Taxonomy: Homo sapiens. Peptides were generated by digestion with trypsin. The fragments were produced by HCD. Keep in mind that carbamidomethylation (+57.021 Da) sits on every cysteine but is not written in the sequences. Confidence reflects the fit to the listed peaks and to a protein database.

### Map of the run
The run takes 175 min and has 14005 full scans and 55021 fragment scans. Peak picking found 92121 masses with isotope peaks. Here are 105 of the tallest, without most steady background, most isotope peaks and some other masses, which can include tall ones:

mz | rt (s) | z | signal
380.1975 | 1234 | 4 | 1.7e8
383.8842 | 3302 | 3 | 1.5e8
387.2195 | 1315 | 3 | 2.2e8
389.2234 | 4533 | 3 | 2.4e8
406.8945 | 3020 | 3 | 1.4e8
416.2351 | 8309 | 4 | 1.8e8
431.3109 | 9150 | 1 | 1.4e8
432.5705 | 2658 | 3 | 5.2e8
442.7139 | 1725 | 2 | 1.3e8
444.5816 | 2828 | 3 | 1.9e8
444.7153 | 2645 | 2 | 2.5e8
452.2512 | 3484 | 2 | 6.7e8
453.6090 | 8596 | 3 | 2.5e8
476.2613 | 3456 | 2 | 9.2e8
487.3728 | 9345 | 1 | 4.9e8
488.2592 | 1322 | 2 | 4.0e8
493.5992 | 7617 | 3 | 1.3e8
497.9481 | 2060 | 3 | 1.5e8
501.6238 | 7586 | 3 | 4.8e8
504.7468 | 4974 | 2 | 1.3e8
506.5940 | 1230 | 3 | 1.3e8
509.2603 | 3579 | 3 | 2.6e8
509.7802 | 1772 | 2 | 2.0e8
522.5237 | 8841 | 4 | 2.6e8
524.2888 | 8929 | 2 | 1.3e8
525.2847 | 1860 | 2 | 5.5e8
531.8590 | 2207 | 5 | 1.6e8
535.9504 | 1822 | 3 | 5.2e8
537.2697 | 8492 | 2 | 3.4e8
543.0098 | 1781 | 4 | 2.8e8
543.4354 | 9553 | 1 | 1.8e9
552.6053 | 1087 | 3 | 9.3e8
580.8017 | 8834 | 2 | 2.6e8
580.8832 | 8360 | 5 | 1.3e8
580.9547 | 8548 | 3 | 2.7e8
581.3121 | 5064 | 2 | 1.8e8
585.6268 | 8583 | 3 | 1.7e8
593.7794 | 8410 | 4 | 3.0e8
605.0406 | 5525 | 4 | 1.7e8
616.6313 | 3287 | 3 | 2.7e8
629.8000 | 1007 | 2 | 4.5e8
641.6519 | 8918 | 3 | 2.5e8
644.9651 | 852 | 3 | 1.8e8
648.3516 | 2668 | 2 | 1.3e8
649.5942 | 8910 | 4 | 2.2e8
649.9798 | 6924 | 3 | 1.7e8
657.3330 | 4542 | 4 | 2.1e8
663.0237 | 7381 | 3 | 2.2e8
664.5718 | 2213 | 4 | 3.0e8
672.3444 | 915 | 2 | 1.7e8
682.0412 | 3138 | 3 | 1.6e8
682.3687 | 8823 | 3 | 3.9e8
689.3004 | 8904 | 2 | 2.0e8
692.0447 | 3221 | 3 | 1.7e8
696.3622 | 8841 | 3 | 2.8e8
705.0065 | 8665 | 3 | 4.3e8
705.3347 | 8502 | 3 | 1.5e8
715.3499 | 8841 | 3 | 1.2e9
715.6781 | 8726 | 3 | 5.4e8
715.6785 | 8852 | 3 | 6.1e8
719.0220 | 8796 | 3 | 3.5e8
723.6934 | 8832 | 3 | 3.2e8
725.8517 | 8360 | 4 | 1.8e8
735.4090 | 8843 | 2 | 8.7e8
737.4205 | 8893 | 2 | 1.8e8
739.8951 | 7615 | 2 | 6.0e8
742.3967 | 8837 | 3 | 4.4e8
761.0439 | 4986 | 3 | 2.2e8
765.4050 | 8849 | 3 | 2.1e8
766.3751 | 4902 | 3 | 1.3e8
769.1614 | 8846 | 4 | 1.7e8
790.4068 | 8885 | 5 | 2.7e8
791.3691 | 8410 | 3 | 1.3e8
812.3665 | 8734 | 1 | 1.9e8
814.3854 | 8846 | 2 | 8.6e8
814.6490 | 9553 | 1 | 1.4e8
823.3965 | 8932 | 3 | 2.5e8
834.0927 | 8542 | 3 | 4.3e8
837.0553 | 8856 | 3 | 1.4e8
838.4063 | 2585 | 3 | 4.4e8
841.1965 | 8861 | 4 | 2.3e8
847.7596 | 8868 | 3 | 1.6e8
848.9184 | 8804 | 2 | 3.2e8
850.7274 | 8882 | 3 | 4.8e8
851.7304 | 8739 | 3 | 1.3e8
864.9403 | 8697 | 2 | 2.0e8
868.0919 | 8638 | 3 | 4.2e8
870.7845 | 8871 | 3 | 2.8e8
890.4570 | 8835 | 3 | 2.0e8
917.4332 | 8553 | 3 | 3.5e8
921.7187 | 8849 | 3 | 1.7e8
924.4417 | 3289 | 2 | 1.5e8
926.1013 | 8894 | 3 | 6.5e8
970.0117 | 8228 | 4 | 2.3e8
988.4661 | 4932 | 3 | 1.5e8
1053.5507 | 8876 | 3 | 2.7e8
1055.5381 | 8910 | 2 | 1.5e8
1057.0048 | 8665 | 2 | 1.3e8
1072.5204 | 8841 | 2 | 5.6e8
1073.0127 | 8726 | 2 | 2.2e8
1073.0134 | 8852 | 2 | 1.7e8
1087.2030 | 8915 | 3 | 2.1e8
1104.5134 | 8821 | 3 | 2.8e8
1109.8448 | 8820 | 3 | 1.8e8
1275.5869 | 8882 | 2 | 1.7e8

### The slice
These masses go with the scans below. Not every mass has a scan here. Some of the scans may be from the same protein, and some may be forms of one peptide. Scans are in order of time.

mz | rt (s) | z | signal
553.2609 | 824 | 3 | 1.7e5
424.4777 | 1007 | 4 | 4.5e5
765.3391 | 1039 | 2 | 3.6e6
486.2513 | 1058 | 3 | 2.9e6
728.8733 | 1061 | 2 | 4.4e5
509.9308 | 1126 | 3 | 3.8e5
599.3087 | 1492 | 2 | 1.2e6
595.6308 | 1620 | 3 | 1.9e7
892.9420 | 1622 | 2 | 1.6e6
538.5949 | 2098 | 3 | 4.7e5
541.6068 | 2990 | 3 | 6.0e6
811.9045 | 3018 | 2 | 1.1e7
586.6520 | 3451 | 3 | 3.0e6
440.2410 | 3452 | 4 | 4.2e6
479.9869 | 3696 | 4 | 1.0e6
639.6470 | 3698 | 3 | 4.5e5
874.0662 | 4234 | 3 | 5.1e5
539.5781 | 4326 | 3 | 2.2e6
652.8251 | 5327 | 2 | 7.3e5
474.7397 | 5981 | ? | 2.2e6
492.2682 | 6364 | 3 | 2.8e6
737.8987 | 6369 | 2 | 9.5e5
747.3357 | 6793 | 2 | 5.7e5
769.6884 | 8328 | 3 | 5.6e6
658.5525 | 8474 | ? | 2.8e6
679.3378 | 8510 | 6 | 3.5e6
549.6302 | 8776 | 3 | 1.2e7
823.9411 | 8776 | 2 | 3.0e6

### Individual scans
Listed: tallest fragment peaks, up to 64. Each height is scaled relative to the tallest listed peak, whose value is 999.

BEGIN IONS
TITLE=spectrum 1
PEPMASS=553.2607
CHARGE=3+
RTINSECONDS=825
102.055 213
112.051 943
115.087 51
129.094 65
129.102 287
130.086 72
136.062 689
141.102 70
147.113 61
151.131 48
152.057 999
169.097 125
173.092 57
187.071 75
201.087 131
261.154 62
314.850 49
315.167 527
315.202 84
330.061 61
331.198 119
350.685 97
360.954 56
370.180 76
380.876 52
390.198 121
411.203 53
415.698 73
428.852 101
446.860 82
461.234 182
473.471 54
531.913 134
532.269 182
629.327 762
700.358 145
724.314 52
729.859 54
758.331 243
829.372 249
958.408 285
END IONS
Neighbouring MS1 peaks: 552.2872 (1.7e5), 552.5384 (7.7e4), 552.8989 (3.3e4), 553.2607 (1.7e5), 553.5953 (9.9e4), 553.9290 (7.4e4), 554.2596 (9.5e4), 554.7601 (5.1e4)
Annotated peaks: 147.113 (y1+ +K); 261.154 (y3+ +GG); 390.198 (y4+ +E); 461.234 (y5+ +A); 532.269 (y6+ +A); 629.327 (y7+ +P); 315.167 (y7++); 700.358 (y8+ +A); 350.685 (y8++); 758.331 (b8+); 829.372 (b9+ +A); 958.408 (b10+ +E); 129.102 (y1-H2O+); 130.086 (y1-NH3+); 102.055 (immonium E)
Best match: KEAGEGGEAEAPAAEGGK
Estimated probability: 99%
Lower-ranked matches: none

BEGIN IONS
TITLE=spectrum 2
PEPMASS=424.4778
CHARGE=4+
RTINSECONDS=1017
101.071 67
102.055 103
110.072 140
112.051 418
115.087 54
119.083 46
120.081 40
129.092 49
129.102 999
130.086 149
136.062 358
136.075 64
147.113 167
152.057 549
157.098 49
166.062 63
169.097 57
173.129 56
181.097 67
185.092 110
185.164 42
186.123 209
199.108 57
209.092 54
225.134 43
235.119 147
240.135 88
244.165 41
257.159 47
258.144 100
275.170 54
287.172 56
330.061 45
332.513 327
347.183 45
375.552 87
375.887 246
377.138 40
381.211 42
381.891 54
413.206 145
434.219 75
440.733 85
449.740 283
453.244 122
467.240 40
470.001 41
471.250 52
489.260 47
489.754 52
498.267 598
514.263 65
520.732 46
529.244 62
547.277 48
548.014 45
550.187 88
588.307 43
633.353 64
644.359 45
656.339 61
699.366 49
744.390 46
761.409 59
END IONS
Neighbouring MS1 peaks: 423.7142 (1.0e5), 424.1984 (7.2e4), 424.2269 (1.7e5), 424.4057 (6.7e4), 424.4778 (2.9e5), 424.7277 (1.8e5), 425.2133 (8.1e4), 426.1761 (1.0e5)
Annotated peaks: 147.113 (y1+ +K); 275.170 (y2+ +Q); 633.353 (y5+ +TKE); 761.409 (y6+ +Q); 381.211 (y6++); 449.740 (y7++ +H); 498.267 (y8++ +P); 332.513 (y8+++); 186.123 (b2+ +GK); 287.172 (b3+ +T); 471.250 (b5+ +PS); 699.366 (b7+ +LD); 467.240 (b9++ +PH); 129.102 (y1-H2O+); 130.086 (y1-NH3+); 257.159 (y2-H2O+); 258.144 (y2-NH3+); 744.390 (y6-NH3+); 440.733 (y7-H2O++); 489.260 (y8-H2O++); 489.754 (y8-NH3++); 169.097 (b2-NH3+); 453.244 (b5-H2O+); 413.206 (internal PSLD); 101.071 (immonium Q); 102.055 (immonium E); 110.072 (immonium H)
Best match: GKTPSLDPHQTKEQK via the M+1 peak
Estimated probability: 99%
Lower-ranked matches: none

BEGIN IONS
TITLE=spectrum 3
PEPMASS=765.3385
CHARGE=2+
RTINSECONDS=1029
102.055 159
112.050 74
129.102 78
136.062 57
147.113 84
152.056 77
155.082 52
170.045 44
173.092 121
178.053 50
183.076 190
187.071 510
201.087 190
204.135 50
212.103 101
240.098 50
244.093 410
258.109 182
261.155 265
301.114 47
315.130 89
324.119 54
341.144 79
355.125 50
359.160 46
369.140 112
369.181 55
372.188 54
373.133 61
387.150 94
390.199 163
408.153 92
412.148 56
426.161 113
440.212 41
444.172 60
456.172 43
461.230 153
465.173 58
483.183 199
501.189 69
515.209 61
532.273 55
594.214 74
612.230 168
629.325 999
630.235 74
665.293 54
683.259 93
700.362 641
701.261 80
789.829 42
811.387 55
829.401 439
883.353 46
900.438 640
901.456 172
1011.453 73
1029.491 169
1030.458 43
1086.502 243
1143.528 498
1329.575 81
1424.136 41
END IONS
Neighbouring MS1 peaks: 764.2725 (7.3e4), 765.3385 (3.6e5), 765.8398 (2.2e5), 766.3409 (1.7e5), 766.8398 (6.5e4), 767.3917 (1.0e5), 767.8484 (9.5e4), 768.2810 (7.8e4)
Compared with scan 1, the neutral mass is about 128.10 Da lighter. Shared peaks include scan 1's y1+, y3+, y4+, y5+, y6+, y7+ and y8+. Shifted by that mass: that scan's b8+ to 630.235 (b7+ here), b9+ to 701.261 (b8+ here).
Annotated peaks: 147.113 (y1+ +K); 204.135 (y2+ +G); 261.155 (y3+ +G); 390.199 (y4+ +E); 461.230 (y5+ +A); 532.273 (y6+ +A); 629.325 (y7+ +P); 700.362 (y8+ +A); 829.401 (y9+ +E); 900.438 (y10+ +A); 1029.491 (y11+ +E); 1086.502 (y12+ +G); 1143.528 (y13+ +G); 1329.575 (y15+ +GE); 665.293 (y15++); 201.087 (b2+ +EA); 258.109 (b3+ +G); 387.150 (b4+ +E); 444.172 (b5+ +G); 501.189 (b6+ +G); 630.235 (b7+ +E); 701.261 (b8+ +A); 129.102 (y1-H2O+); 372.188 (y4-H2O+); 811.387 (y9-H2O+); 183.076 (b2-H2O+); 240.098 (b3-H2O+); 369.140 (b4-H2O+); 426.161 (b5-H2O+); 483.183 (b6-H2O+); 612.230 (b7-H2O+); 683.259 (b8-H2O+); 883.353 (b10-H2O+); 102.055 (a1+); 173.092 (a2+); 187.071 (internal GE); 244.093 (internal GEG); 301.114 (internal GEGG); 315.130 (internal AGEG); 373.133 (internal EGGE)
Best match: EAGEGGEAEAPAAEGGK
Estimated probability: 99%
Lower-ranked matches: none

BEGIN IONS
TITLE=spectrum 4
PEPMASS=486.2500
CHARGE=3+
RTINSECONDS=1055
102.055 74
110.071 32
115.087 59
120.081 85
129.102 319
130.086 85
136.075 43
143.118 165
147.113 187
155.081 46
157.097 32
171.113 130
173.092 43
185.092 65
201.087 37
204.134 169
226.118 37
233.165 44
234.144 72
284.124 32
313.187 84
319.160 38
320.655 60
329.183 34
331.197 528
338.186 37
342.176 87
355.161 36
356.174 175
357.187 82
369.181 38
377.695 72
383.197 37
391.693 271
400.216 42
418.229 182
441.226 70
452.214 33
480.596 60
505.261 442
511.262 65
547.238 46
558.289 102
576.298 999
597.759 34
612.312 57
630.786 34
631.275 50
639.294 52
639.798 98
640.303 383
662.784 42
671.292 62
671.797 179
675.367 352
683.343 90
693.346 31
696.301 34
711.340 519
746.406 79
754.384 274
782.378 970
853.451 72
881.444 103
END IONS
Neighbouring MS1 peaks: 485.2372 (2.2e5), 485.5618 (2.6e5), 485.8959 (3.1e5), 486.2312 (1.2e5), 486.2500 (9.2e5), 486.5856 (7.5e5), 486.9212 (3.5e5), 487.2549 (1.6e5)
Annotated peaks: 147.113 (y1+ +K); 234.144 (y2+ +S); 331.197 (y3+ +P); 418.229 (y4+ +S); 505.261 (y5+ +S); 576.298 (y6+ +A); 675.367 (y7+ +V); 338.186 (y7++); 746.406 (y8+ +A); 693.346 (y14++); 201.087 (b2+ +AE); 357.187 (b3+ +R); 511.262 (b5+ +PG); 640.303 (b6+ +E); 320.655 (b6++); 711.340 (b7+ +A); 356.174 (b7++); 782.378 (b8+ +A); 391.693 (b8++); 881.444 (b9+ +V); 441.226 (b9++); 129.102 (y1-H2O+); 130.086 (y1-NH3+); 313.187 (y3-H2O+); 157.097 (y3-H2O++); 400.216 (y4-H2O+); 558.289 (y6-H2O+); 329.183 (y7-H2O++); 173.092 (a2+); 612.312 (a6+); 683.343 (a7+); 754.384 (a8+); 853.451 (a9+); 143.118 (internal AV-CO); 155.081 (internal PG); 171.113 (internal AV); 185.092 (internal SP); 284.124 (internal PGE); 355.161 (internal PGEA); 102.055 (immonium E)
Best match: AERPGEAAVASSPSK
Estimated probability: 99%
Lower-ranked matches: none

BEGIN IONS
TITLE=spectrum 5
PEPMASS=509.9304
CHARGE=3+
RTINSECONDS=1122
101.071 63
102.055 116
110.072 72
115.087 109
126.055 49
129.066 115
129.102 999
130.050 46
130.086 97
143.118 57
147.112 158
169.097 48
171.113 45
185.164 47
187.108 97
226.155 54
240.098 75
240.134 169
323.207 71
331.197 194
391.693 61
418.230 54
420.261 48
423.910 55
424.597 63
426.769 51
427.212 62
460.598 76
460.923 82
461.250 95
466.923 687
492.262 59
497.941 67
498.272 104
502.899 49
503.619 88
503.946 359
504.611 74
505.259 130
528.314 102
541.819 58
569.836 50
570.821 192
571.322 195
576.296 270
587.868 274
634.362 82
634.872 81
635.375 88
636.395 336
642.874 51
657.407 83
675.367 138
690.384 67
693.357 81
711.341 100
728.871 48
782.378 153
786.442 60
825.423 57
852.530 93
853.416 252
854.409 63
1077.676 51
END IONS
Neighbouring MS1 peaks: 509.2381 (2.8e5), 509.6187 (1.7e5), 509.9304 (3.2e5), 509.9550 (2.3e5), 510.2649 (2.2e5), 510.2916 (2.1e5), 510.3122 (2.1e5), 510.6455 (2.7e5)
Against scan 4, this peptide measures about 71.04 Da heavier. Recurring here: scan 4's y1+, y3+, y4+, y5+, y6+, y7+ and y14++. Moved by the same mass, divided by the ion's charge: scan 4's b6+ to 711.341 (b7+ here), b7+ to 782.378 (b8+ here), b7++ to 391.693 (b8++ here), b8+ to 853.416 (b9+ here), b8++ to 427.212 (b9++ here).
Annotated peaks: 147.112 (y1+ +K); 331.197 (y3+ +PS); 418.230 (y4+ +S); 505.259 (y5+ +S); 576.296 (y6+ +A); 675.367 (y7+ +V); 693.357 (y14++); 728.871 (y15++ +A); 711.341 (b7+); 782.378 (b8+ +A); 391.693 (b8++); 853.416 (b9+ +A); 427.212 (b9++); 129.102 (y1-H2O+); 130.086 (y1-NH3+); 115.087 (a2+); 825.423 (a9+); 102.055 (immonium E)
Best match: AAERPGEAAVASSPSK
Estimated probability: 99%
Lower-ranked matches: none

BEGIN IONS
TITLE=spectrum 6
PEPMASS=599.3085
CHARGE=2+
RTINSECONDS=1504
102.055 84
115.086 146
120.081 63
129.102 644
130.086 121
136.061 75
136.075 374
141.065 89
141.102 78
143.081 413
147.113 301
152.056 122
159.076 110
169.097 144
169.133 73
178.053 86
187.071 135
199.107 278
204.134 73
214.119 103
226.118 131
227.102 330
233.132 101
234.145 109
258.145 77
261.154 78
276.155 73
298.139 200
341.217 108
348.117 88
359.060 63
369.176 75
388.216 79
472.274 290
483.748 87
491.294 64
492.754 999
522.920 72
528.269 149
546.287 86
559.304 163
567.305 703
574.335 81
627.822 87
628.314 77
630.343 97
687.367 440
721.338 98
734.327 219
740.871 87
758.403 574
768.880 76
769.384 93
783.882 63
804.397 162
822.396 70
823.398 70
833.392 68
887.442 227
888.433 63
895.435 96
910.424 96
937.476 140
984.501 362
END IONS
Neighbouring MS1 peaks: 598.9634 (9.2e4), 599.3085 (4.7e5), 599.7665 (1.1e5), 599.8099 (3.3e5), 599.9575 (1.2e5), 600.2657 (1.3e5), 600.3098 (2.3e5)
Annotated peaks: 147.113 (y1+ +K); 276.155 (y2+ +E); 472.274 (y4+ +PV); 559.304 (y5+ +S); 630.343 (y6+ +A); 687.367 (y7+ +G); 758.403 (y8+ +A); 887.442 (y9+ +E); 984.501 (y10+ +P); 492.754 (y10++); 528.269 (y11++ +A); 143.081 (b2+ +AA); 214.119 (b3+ +A); 823.398 (b10+); 129.102 (y1-H2O+); 130.086 (y1-NH3+); 258.145 (y2-H2O+); 483.748 (y10-H2O++); 115.086 (a2+); 141.065 (internal AS-H2O); 141.102 (internal AP-CO); 159.076 (internal AS); 169.097 (internal AP); 199.107 (internal PE-CO); 227.102 (internal PE); 298.139 (internal APE); 369.176 (internal AAPE); 102.055 (immonium E)
Best match: AAAPEAGASPVEK
Estimated probability: 99%
Lower-ranked matches: none

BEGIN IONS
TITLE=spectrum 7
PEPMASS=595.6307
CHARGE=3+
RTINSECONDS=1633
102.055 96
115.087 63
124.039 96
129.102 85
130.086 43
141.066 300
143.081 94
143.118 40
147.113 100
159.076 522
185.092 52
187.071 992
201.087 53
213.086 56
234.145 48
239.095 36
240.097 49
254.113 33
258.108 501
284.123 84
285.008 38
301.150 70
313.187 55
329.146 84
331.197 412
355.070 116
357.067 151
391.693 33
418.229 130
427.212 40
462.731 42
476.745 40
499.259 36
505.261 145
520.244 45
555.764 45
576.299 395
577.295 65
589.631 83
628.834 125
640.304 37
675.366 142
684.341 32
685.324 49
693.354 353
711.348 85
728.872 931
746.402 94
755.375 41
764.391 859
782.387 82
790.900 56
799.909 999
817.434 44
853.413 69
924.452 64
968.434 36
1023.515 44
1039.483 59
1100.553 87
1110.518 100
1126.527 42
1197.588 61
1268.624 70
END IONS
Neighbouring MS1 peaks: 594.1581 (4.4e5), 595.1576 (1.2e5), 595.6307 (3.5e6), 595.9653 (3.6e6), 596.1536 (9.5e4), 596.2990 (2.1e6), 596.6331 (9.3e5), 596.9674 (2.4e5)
Compared with scan 5, the neutral mass is about 257.10 Da heavier. Shared peaks include that scan's y1+, y3+, y4+, y5+, y6+, y7+, y14++ and y15++. Shifted by that mass, divided by the ion's charge: scan 5's b7+ to 968.434 (b10+ here), b8+ to 1039.483 (b11+ here), b8++ to 520.244 (b11++ here), b9+ to 1110.518 (b12+ here), b9++ to 555.764 (b12++ here).
Annotated peaks: 147.113 (y1+ +K); 234.145 (y2+ +S); 331.197 (y3+ +P); 418.229 (y4+ +S); 505.261 (y5+ +S); 576.299 (y6+ +A); 675.366 (y7+ +V); 746.402 (y8+ +A); 817.434 (y9+ +A); 1100.553 (y12+ +PGE); 628.834 (y13++ +R); 693.354 (y14++ +E); 728.872 (y15++ +A); 764.391 (y16++ +A); 799.909 (y17++ +A); 187.071 (b2+ +GE); 258.108 (b3+ +A); 329.146 (b4+ +A); 685.324 (b7+ +AER); 391.693 (b8++ +P); 968.434 (b10+ +GE); 1039.483 (b11+ +A); 520.244 (b11++); 1110.518 (b12+ +A); 555.764 (b12++); 129.102 (y1-H2O+); 130.086 (y1-NH3+); 313.187 (y3-H2O+); 790.900 (y17-H2O++); 240.097 (b3-H2O+); 159.076 (a2+); 301.150 (a4+); 589.631 (precursor-H2O+++); 115.087 (internal AA-CO); 143.081 (internal AA); 185.092 (internal SP); 201.087 (internal EA); 284.123 (internal PGE); 102.055 (immonium E)
Best match: GEAAAERPGEAAVASSPSK
Estimated probability: 99%
Lower-ranked matches: none

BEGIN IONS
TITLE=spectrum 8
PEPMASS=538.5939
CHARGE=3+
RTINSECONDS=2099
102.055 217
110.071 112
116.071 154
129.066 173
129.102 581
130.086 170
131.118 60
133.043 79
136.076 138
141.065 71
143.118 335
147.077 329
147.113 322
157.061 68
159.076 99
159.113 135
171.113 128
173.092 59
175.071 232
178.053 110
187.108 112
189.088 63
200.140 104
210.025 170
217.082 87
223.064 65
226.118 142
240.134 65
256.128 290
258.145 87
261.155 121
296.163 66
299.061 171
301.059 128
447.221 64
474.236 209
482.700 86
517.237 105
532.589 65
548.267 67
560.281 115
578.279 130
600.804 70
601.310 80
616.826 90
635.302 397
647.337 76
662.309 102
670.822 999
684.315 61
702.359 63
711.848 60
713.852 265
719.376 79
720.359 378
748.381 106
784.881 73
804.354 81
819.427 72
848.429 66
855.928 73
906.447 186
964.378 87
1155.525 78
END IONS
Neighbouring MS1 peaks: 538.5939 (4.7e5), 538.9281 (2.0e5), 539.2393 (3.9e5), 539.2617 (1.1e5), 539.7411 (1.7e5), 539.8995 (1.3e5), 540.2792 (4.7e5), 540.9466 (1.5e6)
Annotated peaks: 147.113 (y1+ +K); 261.155 (y2+ +N); 719.376 (y6+); 578.279 (y9++ +CYI); 635.302 (y10++ +N); 670.822 (y11++ +A); 720.359 (y12++ +V); 175.071 (b2+ +SS); 129.102 (y1-H2O+); 130.086 (y1-NH3+); 173.092 (y3-NH3++); 702.359 (y6-NH3+); 662.309 (y11-NH3++); 711.848 (y12-NH3++); 157.061 (b2-H2O+); 256.128 (b3-H2O+); 147.077 (a2+); 532.589 (precursor-H2O+++); 143.118 (internal VA-CO); 159.113 (internal SV-CO); 171.113 (internal VA); 187.108 (internal SV); 189.088 (internal ST); 240.134 (internal SVA-H2O); 258.145 (internal SVA); 133.043 (immonium C(cam)); 136.076 (immonium Y)
Best match: SSVANCYIRNSTNK
Estimated probability: 99%
Lower-ranked matches: none

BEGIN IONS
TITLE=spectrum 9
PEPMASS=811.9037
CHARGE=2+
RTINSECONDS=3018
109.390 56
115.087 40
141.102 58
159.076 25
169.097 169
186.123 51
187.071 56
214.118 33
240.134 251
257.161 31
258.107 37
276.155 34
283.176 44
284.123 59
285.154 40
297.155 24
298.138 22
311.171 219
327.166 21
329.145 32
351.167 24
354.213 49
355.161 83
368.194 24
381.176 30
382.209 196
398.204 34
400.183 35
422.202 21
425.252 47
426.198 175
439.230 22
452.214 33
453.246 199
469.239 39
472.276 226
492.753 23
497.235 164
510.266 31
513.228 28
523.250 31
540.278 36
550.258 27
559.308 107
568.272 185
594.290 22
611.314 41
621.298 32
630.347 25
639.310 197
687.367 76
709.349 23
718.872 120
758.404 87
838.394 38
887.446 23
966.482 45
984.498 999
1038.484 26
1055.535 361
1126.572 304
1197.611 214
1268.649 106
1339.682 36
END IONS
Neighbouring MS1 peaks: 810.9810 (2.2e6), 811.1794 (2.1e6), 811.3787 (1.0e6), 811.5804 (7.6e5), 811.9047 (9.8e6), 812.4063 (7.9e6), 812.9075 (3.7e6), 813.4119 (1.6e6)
Against scan 6, the neutral mass is about 425.19 Da heavier. Shared peaks include that scan's y4+, y5+, y6+, y7+, y8+, y9+, y10+ and y10++. Moved by the same mass: that scan's b2+ to 568.272 (b7+ here), b3+ to 639.310 (b8+ here).
Annotated peaks: 276.155 (y2+ +EK); 472.276 (y4+ +PV); 559.308 (y5+ +S); 630.347 (y6+ +A); 687.367 (y7+ +G); 758.404 (y8+ +A); 887.446 (y9+ +E); 984.498 (y10+ +P); 492.753 (y10++); 1055.535 (y11+ +A); 1126.572 (y12+ +A); 1197.611 (y13+ +A); 1268.649 (y14+ +A); 1339.682 (y15+ +A); 718.872 (y16++ +P); 187.071 (b2+ +GE); 284.123 (b3+ +P); 355.161 (b4+ +A); 426.198 (b5+ +A); 497.235 (b6+ +A); 568.272 (b7+ +A); 639.310 (b8+ +A); 966.482 (y10-H2O+); 550.258 (b7-H2O+); 621.298 (b8-H2O+); 159.076 (a2+); 327.166 (a4+); 398.204 (a5+); 469.239 (a6+); 540.278 (a7+); 611.314 (a8+); 141.102 (internal PA-CO); 169.097 (internal PA); 214.118 (internal AAA); 240.134 (internal PAA); 258.107 (internal EAG); 285.154 (internal AAAA); 298.138 (internal EPA); 311.171 (internal PAAA); 329.145 (internal EAGA); 382.209 (internal PAAAA); 453.246 (internal PAAAAA); 513.228 (internal PEAGAS)
Best match: GEPAAAAAPEAGASPVEK
Estimated probability: 99%
Lower-ranked matches: none

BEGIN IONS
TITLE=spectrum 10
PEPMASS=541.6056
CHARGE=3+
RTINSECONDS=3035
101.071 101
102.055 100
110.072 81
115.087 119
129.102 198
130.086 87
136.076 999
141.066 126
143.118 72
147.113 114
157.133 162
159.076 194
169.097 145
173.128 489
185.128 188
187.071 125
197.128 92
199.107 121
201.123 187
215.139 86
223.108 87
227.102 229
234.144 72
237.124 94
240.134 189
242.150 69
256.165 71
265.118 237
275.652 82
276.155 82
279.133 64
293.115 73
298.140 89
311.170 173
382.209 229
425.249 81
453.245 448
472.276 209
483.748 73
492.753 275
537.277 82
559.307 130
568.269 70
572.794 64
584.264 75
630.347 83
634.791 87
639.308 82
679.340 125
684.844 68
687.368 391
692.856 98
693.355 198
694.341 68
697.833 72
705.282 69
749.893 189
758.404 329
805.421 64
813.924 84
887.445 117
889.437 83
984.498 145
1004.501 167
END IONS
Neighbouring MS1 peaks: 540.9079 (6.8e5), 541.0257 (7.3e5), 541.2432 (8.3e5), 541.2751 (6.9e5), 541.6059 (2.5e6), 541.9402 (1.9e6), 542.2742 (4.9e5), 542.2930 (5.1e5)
Same neutral mass as scan 9, at another charge and at about the same time. Recurring here: that scan's y4+, y5+, y6+, y7+, y8+, y9+, y10+ and y10++.
Annotated peaks: 147.113 (y1+ +K); 276.155 (y2+ +E); 472.276 (y4+ +PV); 559.307 (y5+ +S); 630.347 (y6+ +A); 687.368 (y7+ +G); 758.404 (y8+ +A); 887.445 (y9+ +E); 984.498 (y10+ +P); 492.753 (y10++); 187.071 (b2+ +GE); 568.269 (b7+); 639.308 (b8+ +A); 129.102 (y1-H2O+); 130.086 (y1-NH3+); 483.748 (y10-H2O++); 159.076 (a2+); 240.134 (internal PAA); 298.140 (internal EPA); 311.170 (internal PAAA); 382.209 (internal PAAAA); 453.245 (internal PAAAAA); 102.055 (immonium E)
Best match: GEPAAAAAPEAGASPVEK
Estimated probability: 99%
Lower-ranked matches: none

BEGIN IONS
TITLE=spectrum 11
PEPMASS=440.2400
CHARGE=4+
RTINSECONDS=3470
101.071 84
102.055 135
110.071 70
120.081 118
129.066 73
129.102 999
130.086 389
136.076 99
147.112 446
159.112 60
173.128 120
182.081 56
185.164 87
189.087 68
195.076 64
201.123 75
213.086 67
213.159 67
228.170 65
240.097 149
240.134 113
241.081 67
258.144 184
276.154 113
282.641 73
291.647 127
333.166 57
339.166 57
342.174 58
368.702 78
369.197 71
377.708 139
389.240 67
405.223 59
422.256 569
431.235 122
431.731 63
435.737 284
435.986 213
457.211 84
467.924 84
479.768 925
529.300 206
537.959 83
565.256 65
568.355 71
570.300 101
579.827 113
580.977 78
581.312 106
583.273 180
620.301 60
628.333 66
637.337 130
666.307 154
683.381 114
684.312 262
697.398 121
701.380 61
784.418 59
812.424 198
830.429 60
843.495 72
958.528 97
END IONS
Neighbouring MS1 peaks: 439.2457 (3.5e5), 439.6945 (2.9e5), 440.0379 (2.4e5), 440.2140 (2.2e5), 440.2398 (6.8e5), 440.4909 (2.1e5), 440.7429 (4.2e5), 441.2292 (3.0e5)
Annotated peaks: 147.112 (y1+ +K); 276.154 (y2+ +E); 389.240 (y3+ +L); 843.495 (y7+); 422.256 (y7++); 958.528 (y8+ +D); 479.768 (y8++); 529.300 (y9++ +V); 579.827 (y10++ +T); 637.337 (y11++ +D); 701.380 (y12++ +K); 467.924 (y12+++); 129.102 (y1-H2O+); 130.086 (y1-NH3+); 258.144 (y2-H2O+); 628.333 (y11-H2O++); 240.097 (b2-H2O+); 241.081 (b2-NH3+); 339.166 (b3-H2O+); 583.273 (b5-NH3+); 291.647 (b5-H2O++); 684.312 (b6-NH3+); 342.174 (b6-H2O++); 620.301 (b11-NH3++); 101.071 (a1+); 435.737 (precursor-H2O++++); 435.986 (precursor-NH3++++); 173.128 (internal TV-CO); 201.123 (internal TV); 228.170 (internal VK); 457.211 (internal DGQR); 102.055 (immonium E)
Best match: QEVKDTVDGQRILEK
Estimated probability: 99%
Lower-ranked matches: none

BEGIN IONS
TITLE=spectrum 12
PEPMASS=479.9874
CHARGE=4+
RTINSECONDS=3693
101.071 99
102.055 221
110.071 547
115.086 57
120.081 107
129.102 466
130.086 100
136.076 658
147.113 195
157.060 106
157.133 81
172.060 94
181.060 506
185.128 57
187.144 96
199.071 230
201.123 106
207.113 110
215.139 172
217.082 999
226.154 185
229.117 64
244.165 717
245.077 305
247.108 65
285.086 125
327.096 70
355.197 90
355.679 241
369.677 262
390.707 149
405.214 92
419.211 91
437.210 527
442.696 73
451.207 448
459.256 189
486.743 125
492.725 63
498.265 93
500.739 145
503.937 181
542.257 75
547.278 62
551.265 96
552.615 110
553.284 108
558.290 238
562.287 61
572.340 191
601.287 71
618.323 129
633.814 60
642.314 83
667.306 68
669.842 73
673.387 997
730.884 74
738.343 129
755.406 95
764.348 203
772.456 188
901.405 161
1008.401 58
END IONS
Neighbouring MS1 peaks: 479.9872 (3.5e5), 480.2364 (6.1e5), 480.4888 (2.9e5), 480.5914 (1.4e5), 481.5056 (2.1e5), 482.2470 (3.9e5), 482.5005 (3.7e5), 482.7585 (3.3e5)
Annotated peaks: 147.113 (y1+ +K); 244.165 (y2+ +P); 459.256 (y4+ +SQ); 572.340 (y5+ +L); 673.387 (y6+ +T); 772.456 (y7+ +V); 755.406 (y13++); 503.937 (y13+++); 558.290 (y14+++ +Y); 245.077 (b2+ +DE); 129.102 (y1-H2O+); 130.086 (y1-NH3+); 226.154 (y2-H2O+); 355.197 (y3-NH3+); 764.348 (b13-H2O++); 217.082 (a2+); 187.144 (internal TL-CO); 201.123 (internal VT); 215.139 (internal TL); 101.071 (immonium Q); 102.055 (immonium E); 110.071 (immonium H); 136.076 (immonium Y)
Best match: DEYACRVNHVTLSQPK
Estimated probability: 99%
Lower-ranked matches: none

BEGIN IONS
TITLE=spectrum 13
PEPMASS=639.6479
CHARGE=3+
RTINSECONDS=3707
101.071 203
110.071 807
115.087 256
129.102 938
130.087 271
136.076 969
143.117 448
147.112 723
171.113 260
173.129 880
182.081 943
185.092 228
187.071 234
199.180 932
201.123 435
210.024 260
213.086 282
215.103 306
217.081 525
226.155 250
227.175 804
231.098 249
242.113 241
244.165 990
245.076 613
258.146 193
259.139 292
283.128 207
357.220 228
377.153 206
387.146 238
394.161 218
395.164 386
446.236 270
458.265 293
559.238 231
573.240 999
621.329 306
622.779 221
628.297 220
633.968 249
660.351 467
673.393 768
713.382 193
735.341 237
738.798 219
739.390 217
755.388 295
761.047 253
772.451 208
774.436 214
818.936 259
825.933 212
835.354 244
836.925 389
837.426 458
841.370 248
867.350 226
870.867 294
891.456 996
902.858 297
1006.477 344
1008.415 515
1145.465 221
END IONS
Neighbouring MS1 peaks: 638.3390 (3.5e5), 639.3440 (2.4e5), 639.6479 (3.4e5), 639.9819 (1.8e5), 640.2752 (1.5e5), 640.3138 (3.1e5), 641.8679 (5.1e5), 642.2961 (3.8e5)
The same neutral mass as scan 12, in a different charge state and at about the same time. Shared peaks include that scan's b2+, y1+, y2+, y6+, y7+ and y13++.
Annotated peaks: 147.112 (y1+ +K); 244.165 (y2+ +P); 673.393 (y6+); 772.451 (y7+ +V); 755.388 (y13++); 836.925 (y14++ +Y); 245.076 (b2+ +DE); 1008.415 (b8+); 1145.465 (b9+ +H); 573.240 (b9++); 622.779 (b10++ +V); 129.102 (y1-H2O+); 130.087 (y1-NH3+); 226.155 (y2-H2O+); 217.081 (a2+); 633.968 (precursor-NH3+++); 101.071 (immonium Q); 110.071 (immonium H); 136.076 (immonium Y); 837.426 (y14++ M+1)
Best match: DEYACRVNHVTLSQPK
Estimated probability: 90%
Lower-ranked matches: none

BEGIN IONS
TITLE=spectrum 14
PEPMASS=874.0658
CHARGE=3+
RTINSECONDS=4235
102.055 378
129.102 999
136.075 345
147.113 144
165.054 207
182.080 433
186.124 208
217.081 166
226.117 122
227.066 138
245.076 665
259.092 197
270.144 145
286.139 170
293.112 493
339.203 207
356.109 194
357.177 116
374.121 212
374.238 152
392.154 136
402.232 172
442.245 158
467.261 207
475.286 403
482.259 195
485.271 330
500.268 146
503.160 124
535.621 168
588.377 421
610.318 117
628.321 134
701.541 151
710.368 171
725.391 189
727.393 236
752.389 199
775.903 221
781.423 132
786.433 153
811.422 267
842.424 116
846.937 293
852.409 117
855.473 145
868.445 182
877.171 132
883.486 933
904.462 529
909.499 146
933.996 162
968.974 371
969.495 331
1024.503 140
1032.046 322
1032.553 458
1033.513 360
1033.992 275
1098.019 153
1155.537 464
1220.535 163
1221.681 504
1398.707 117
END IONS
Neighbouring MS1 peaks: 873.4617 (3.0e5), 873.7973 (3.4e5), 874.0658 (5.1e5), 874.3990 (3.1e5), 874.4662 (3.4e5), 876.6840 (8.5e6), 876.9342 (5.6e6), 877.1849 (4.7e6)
Annotated peaks: 182.080 (y1+ +Y); 485.271 (b5+); 710.368 (b7+ +PQ); 781.423 (b8+ +A); 909.499 (b9+ +K); 725.391 (b15++); 775.903 (b16++ +T); 811.422 (b17++ +A); 846.937 (b18++ +A); 904.462 (b19++ +D); 968.974 (b20++ +E); 1033.513 (b21++ +E); 1098.019 (b22++ +E); 1155.537 (b23++ +D); 293.112 (y2-H2O+); 467.261 (b5-H2O+); 1024.503 (b21-H2O++); 270.144 (internal PAT); 357.177 (internal SPAT); 503.160 (internal DEEE); 102.055 (immonium E); 136.075 (immonium Y)
Best match: KSPATPQAKPDGVTATAADEEEDEY
Estimated probability: 99%
Lower-ranked matches: none

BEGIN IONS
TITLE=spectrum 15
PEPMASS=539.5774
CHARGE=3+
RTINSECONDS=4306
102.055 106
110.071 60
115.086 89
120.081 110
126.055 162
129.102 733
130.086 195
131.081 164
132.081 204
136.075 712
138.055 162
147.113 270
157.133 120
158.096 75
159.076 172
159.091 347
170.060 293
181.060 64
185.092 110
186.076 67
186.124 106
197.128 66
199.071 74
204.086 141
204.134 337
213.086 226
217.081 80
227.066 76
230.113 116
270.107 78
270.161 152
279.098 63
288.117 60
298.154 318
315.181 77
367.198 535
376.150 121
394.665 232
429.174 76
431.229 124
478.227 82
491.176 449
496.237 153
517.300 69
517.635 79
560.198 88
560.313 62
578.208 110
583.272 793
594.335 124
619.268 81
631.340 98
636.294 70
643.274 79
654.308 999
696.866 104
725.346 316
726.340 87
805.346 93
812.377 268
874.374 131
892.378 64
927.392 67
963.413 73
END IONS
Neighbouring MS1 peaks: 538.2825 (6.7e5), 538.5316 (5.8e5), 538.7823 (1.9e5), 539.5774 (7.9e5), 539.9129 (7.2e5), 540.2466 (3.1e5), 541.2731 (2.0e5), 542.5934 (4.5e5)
Annotated peaks: 147.113 (y1+ +K); 204.134 (y2+ +G); 367.198 (y3+ +Y); 496.237 (y4+ +E); 583.272 (y5+ +S); 654.308 (y6+ +A); 725.346 (y7+ +A); 812.377 (y8+ +S); 315.181 (b2+ +WK); 158.096 (b2++); 805.346 (b6+); 892.378 (b7+ +S); 963.413 (b8+ +A); 129.102 (y1-H2O+); 130.086 (y1-NH3+); 186.124 (y2-H2O+); 478.227 (y4-H2O+); 636.294 (y6-H2O+); 298.154 (b2-NH3+); 394.665 (b6-NH3++); 874.374 (b7-H2O+); 131.081 (internal SA-CO); 159.076 (internal SA); 185.092 (internal PD-CO); 199.071 (internal SE-H2O); 213.086 (internal PD); 217.081 (internal SE); 230.113 (internal SAA); 270.107 (internal ASE-H2O); 279.098 (internal DY); 288.117 (internal ASE); 376.150 (internal PDY); 491.176 (internal PDYD); 578.208 (internal PDYDS); 102.055 (immonium E); 136.075 (immonium Y); 159.091 (immonium W)
Best match: WKPDYDSAASEYGK
Estimated probability: 99%
Lower-ranked matches: none

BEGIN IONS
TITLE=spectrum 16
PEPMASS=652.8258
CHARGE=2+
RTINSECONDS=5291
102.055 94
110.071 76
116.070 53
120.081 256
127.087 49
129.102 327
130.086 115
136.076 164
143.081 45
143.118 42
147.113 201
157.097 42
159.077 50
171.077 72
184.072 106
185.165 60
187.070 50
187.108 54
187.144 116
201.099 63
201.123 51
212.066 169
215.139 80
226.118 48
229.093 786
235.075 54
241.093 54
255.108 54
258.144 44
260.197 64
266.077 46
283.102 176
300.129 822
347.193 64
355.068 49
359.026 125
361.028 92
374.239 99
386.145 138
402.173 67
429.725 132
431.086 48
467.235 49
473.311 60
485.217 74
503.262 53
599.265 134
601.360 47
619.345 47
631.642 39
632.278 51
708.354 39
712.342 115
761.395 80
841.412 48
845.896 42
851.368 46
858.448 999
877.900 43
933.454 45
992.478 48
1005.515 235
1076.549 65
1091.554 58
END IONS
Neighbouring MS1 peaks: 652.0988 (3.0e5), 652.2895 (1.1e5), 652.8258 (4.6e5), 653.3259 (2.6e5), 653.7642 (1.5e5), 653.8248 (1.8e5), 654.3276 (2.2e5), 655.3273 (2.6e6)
Annotated peaks: 147.113 (y1+ +K); 260.197 (y2+ +I); 374.239 (y3+ +N); 473.311 (y4+ +V); 601.360 (y5+ +Q); 761.395 (y6+ +C); 858.448 (y7+ +P); 429.725 (y7++); 1005.515 (y8+ +F); 503.262 (y8++); 1076.549 (y9+ +A); 229.093 (b2+ +NN); 300.129 (b3+ +A); 129.102 (y1-H2O+); 130.086 (y1-NH3+); 841.412 (y7-NH3+); 212.066 (b2-NH3+); 283.102 (b3-NH3+); 201.099 (a2+); 386.145 (internal PCQ); 485.217 (internal PCQV); 712.342 (internal PCQVNI); 120.081 (immonium F)
Best match: NNAFPCQVNIK
Estimated probability: 99%
Lower-ranked matches: none

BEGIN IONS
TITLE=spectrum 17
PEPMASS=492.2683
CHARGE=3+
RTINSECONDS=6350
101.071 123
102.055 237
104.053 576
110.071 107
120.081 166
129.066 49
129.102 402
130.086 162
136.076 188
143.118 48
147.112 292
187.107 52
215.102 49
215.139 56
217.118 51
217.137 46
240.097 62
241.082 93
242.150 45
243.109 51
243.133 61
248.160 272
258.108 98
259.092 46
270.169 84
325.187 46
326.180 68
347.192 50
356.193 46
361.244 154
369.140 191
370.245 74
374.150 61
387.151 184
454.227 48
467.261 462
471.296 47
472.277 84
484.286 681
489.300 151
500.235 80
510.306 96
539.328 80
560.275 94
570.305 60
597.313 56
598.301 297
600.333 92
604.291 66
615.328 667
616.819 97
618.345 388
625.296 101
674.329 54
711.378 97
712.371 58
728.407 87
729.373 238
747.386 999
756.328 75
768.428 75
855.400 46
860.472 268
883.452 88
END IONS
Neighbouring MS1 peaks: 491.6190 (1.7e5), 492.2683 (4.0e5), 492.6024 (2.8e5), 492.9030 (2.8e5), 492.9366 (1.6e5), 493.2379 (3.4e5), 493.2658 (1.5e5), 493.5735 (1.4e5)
Annotated peaks: 147.112 (y1+ +K); 248.160 (y2+ +T); 361.244 (y3+ +L); 489.300 (y4+ +Q); 618.345 (y5+ +E); 747.386 (y6+ +E); 860.472 (y7+ +L); 370.245 (b3+ +KLQ); 484.286 (b4+ +N); 615.328 (b5+ +M); 728.407 (b6+ +L); 129.102 (y1-H2O+); 130.086 (y1-NH3+); 471.296 (y4-H2O+); 472.277 (y4-NH3+); 600.333 (y5-H2O+); 729.373 (y6-H2O+); 467.261 (b4-NH3+); 597.313 (b5-H2O+); 598.301 (b5-NH3+); 711.378 (b6-NH3+); 356.193 (b6-NH3++); 215.139 (internal LT); 240.097 (internal EQ-H2O); 241.082 (internal EE-H2O); 242.150 (internal LQ); 243.109 (internal QN); 243.133 (internal LE); 258.108 (internal EQ); 259.092 (internal EE); 369.140 (internal EEQ-H2O); 374.150 (internal QNM); 387.151 (internal EEQ); 500.235 (internal LEEQ); 101.071 (immonium Q); 102.055 (immonium E); 104.053 (immonium M)
Best match: KLQNMLEEQLTK
Estimated probability: 99%
Lower-ranked matches: none

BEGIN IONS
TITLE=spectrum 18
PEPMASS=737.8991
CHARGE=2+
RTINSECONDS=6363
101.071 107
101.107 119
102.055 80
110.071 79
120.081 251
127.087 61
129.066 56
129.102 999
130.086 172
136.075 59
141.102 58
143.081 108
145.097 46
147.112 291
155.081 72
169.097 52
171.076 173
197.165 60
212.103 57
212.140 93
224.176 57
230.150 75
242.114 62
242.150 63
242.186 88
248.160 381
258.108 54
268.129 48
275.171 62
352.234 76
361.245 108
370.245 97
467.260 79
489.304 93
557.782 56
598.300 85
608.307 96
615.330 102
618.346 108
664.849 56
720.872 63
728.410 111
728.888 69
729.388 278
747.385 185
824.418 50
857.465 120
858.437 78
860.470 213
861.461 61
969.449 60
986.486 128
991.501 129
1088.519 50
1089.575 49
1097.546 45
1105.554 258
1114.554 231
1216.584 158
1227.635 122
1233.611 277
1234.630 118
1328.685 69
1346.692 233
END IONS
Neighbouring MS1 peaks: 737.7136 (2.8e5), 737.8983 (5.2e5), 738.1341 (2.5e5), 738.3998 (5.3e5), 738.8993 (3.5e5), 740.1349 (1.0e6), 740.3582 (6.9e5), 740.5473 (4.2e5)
Same neutral mass as scan 17, at another charge and at about the same time. Shared peaks include scan 17's b6+, y1+, y2+, y3+, y4+, y5+, y6+ and y7+.
Annotated peaks: 147.112 (y1+ +K); 248.160 (y2+ +T); 361.245 (y3+ +L); 489.304 (y4+ +Q); 618.346 (y5+ +E); 747.385 (y6+ +E); 860.470 (y7+ +L); 991.501 (y8+ +M); 1105.554 (y9+ +N); 1233.611 (y10+ +Q); 1346.692 (y11+ +L); 242.186 (b2+ +KL); 370.245 (b3+ +Q); 615.330 (b5+ +NM); 728.410 (b6+ +L); 857.465 (b7+ +E); 986.486 (b8+ +E); 1114.554 (b9+ +Q); 557.782 (b9++); 1227.635 (b10+ +L); 1328.685 (b11+ +T); 664.849 (b11++); 129.102 (y1-H2O+); 130.086 (y1-NH3+); 230.150 (y2-H2O+); 1088.519 (y9-NH3+); 1216.584 (y10-NH3+); 608.307 (y10-H2O++); 224.176 (b2-H2O+); 352.234 (b3-H2O+); 467.260 (b4-NH3+); 598.300 (b5-NH3+); 1097.546 (b9-NH3+); 101.107 (a1+); 728.888 (precursor-H2O++); 729.388 (precursor-NH3++); 242.150 (internal LQ); 258.108 (internal EQ); 101.071 (immonium Q); 102.055 (immonium E)
Best match: KLQNMLEEQLTK
Estimated probability: 99%
Lower-ranked matches: none

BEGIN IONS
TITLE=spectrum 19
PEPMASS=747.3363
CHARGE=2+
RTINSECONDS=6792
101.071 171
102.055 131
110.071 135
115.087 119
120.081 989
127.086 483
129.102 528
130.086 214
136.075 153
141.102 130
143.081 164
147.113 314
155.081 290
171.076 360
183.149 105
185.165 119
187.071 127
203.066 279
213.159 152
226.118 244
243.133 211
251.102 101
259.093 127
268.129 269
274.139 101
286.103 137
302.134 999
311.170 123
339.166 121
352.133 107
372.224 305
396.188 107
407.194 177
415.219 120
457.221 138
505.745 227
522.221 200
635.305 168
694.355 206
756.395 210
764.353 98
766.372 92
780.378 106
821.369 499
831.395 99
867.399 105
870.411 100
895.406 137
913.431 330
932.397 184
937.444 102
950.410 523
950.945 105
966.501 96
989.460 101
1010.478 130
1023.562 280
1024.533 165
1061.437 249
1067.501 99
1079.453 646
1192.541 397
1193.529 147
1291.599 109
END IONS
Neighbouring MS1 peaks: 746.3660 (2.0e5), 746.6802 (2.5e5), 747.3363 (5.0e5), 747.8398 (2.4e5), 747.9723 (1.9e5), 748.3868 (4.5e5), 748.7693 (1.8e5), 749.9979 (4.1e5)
Annotated peaks: 147.113 (y1+ +K); 407.194 (y3+ +ME); 522.221 (y4+ +D); 635.305 (y5+ +L); 764.353 (y6+ +E); 821.369 (y7+ +G); 950.410 (y8+ +E); 1079.453 (y9+ +E); 1192.541 (y10+ +L); 1291.599 (y11+ +V); 203.066 (b2+ +SD); 302.134 (b3+ +V); 415.219 (b4+ +L); 129.102 (y1-H2O+); 130.086 (y1-NH3+); 932.397 (y8-H2O+); 1061.437 (y9-H2O+); 274.139 (a3+); 102.055 (immonium E)
Best match: SDVLEEGELDMEK
Estimated probability: 99%
Lower-ranked matches: none

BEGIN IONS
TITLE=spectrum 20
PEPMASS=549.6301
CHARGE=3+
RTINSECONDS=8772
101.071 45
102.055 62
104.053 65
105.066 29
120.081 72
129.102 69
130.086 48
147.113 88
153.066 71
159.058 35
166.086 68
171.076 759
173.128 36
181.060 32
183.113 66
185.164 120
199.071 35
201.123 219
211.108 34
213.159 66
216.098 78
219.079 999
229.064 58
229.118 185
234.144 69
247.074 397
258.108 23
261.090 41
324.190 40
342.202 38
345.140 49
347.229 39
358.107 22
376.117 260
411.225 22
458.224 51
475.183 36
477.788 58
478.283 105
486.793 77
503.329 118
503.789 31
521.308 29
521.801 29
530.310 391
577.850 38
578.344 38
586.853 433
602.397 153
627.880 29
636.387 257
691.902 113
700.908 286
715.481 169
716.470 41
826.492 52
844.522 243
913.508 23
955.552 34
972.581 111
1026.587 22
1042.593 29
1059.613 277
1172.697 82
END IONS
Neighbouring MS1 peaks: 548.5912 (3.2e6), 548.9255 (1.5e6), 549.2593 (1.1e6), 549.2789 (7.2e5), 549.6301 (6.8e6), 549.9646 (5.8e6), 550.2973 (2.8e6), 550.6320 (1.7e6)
Annotated peaks: 147.113 (y1+ +K); 234.144 (y2+ +S); 347.229 (y3+ +L); 503.329 (y4+ +R); 602.397 (y5+ +V); 715.481 (y6+ +I); 844.522 (y7+ +E); 972.581 (y8+ +Q); 486.793 (y8++); 1059.613 (y9+ +S); 530.310 (y9++); 1172.697 (y10+ +L); 586.853 (y10++); 636.387 (y11++ +V); 700.908 (y12++ +E); 247.074 (b2+ +DM); 376.117 (b3+ +E); 475.183 (b4+ +V); 129.102 (y1-H2O+); 130.086 (y1-NH3+); 955.552 (y8-NH3+); 477.788 (y8-H2O++); 478.283 (y8-NH3++); 1042.593 (y9-NH3+); 521.308 (y9-H2O++); 521.801 (y9-NH3++); 577.850 (y10-H2O++); 578.344 (y10-NH3++); 691.902 (y12-H2O++); 229.064 (b2-H2O+); 358.107 (b3-H2O+); 219.079 (a2+); 173.128 (internal LS-CO); 183.113 (internal LS-H2O); 185.164 (internal VL-CO); 201.123 (internal LS); 211.108 (internal EV-H2O); 213.159 (internal VL); 216.098 (internal SQ); 229.118 (internal EV); 258.108 (internal QE); 261.090 (internal ME); 324.190 (internal EVL-H2O); 342.202 (internal EVL); 345.140 (internal SQE); 458.224 (internal LSQE); 101.071 (immonium Q); 102.055 (immonium E); 104.053 (immonium M)
Best match: DMEVLSQEIVRLSK
Estimated probability: 99%
Lower-ranked matches: none

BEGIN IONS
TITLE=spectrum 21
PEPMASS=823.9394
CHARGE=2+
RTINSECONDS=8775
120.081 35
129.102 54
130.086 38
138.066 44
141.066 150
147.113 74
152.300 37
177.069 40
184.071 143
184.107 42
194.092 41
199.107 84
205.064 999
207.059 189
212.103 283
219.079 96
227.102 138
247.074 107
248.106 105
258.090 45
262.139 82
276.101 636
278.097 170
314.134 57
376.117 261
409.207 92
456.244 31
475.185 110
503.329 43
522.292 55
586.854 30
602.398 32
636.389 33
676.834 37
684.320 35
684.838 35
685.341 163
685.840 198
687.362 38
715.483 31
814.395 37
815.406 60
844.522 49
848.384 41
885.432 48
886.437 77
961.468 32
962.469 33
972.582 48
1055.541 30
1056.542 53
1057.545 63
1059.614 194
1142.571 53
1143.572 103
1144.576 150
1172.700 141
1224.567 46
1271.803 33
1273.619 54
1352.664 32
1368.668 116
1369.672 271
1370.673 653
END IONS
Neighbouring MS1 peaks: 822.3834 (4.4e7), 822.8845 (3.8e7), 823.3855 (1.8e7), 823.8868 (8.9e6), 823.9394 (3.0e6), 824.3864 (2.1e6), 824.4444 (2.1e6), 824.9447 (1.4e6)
The same neutral mass as scan 20, at another charge and at about the same time. Shared peaks include that scan's y5+, y6+, y7+, y8+, y9+, y10+, y10++ and y11++.
Annotated peaks: 147.113 (y1+ +K); 503.329 (y4+ +RLS); 602.398 (y5+ +V); 715.483 (y6+ +I); 844.522 (y7+ +E); 972.582 (y8+ +Q); 1059.614 (y9+ +S); 1172.700 (y10+ +L); 586.854 (y10++); 636.389 (y11++ +V); 247.074 (b2+ +DM); 376.117 (b3+ +E); 475.185 (b4+ +V); 129.102 (y1-H2O+); 130.086 (y1-NH3+); 219.079 (a2+)
Best match: DMEVLSQEIVRLSK
Estimated probability: 99%
Lower-ranked matches: none
Another precursor seems to contribute: M(ox)GAPESGLAEYLFDK/2 at m/z 822.38, with 205.064 (b2+); 262.139 (y2+); 276.101 (b3+); 409.207 (y3+); 522.292 (y4+); 814.395 (y6+); 885.432 (y7+); 1055.541 (y9+); 1142.571 (y10+); 1368.668 (y12+)

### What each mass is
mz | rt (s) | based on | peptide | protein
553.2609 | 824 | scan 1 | KEAGEGGEAEAPAAEGGK | MARCKS
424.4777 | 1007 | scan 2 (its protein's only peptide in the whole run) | GKTPSLDPHQTKEQK via the M+1 peak | STAT2 (rests on one peptide)
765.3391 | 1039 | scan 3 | EAGEGGEAEAPAAEGGK | MARCKS
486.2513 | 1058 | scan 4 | AERPGEAAVASSPSK | MARCKS
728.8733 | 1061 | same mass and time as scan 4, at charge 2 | AERPGEAAVASSPSK | MARCKS
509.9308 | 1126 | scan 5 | AAERPGEAAVASSPSK | MARCKS
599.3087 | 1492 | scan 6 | AAAPEAGASPVEK | MARCKS
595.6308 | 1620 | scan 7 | GEAAAERPGEAAVASSPSK | MARCKS
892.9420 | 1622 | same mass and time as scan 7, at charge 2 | GEAAAERPGEAAVASSPSK | MARCKS
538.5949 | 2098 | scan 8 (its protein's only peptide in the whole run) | SSVANCYIRNSTNK | TRIM37 (rests on one peptide)
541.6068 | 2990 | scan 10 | GEPAAAAAPEAGASPVEK | MARCKS
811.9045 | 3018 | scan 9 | GEPAAAAAPEAGASPVEK | MARCKS
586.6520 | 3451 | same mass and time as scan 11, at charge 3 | QEVKDTVDGQRILEK | GRIPAP1
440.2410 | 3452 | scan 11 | QEVKDTVDGQRILEK | GRIPAP1
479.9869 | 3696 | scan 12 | DEYACRVNHVTLSQPK | B2M
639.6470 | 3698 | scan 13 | DEYACRVNHVTLSQPK | B2M
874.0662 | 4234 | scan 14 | KSPATPQAKPDGVTATAADEEEDEY | NAPG
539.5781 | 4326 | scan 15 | WKPDYDSAASEYGK | NAPG
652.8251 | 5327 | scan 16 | NNAFPCQVNIK | ANLN
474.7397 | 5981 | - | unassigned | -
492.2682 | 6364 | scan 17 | KLQNMLEEQLTK | GRIPAP1
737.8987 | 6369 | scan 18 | KLQNMLEEQLTK | GRIPAP1
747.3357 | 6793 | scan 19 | SDVLEEGELDMEK | ANLN
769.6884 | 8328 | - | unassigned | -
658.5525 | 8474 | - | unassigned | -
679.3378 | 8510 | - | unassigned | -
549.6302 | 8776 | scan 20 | DMEVLSQEIVRLSK | GRIPAP1
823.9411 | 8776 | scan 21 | DMEVLSQEIVRLSK | GRIPAP1

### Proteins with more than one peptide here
- Scans 1, 3, 4, 5, 6, 7, 9 and 10: 7 peptides of Myristoylated alanine-rich C-kinase substrate (MARCKS, P29966). These scans cover residues 12-30, 88-105 and 176-193 of its 332 residues.
- Scans 11, 17, 18, 20 and 21: 3 peptides of GRIP1-associated protein 1 (GRIPAP1, Q4V328). These scans cover residues 591-605, 794-805 and 812-825 of its 841 residues.
- Scans 14 and 15: 2 peptides of Gamma-soluble NSF attachment protein (NAPG, Q99747). These scans cover residues 27-40 and 283-307 of its 312 residues.
- Scans 16 and 19: 2 peptides of Anillin (ANLN, Q9NQW6). These scans cover residues 570-582 and 707-717 of its 1124 residues.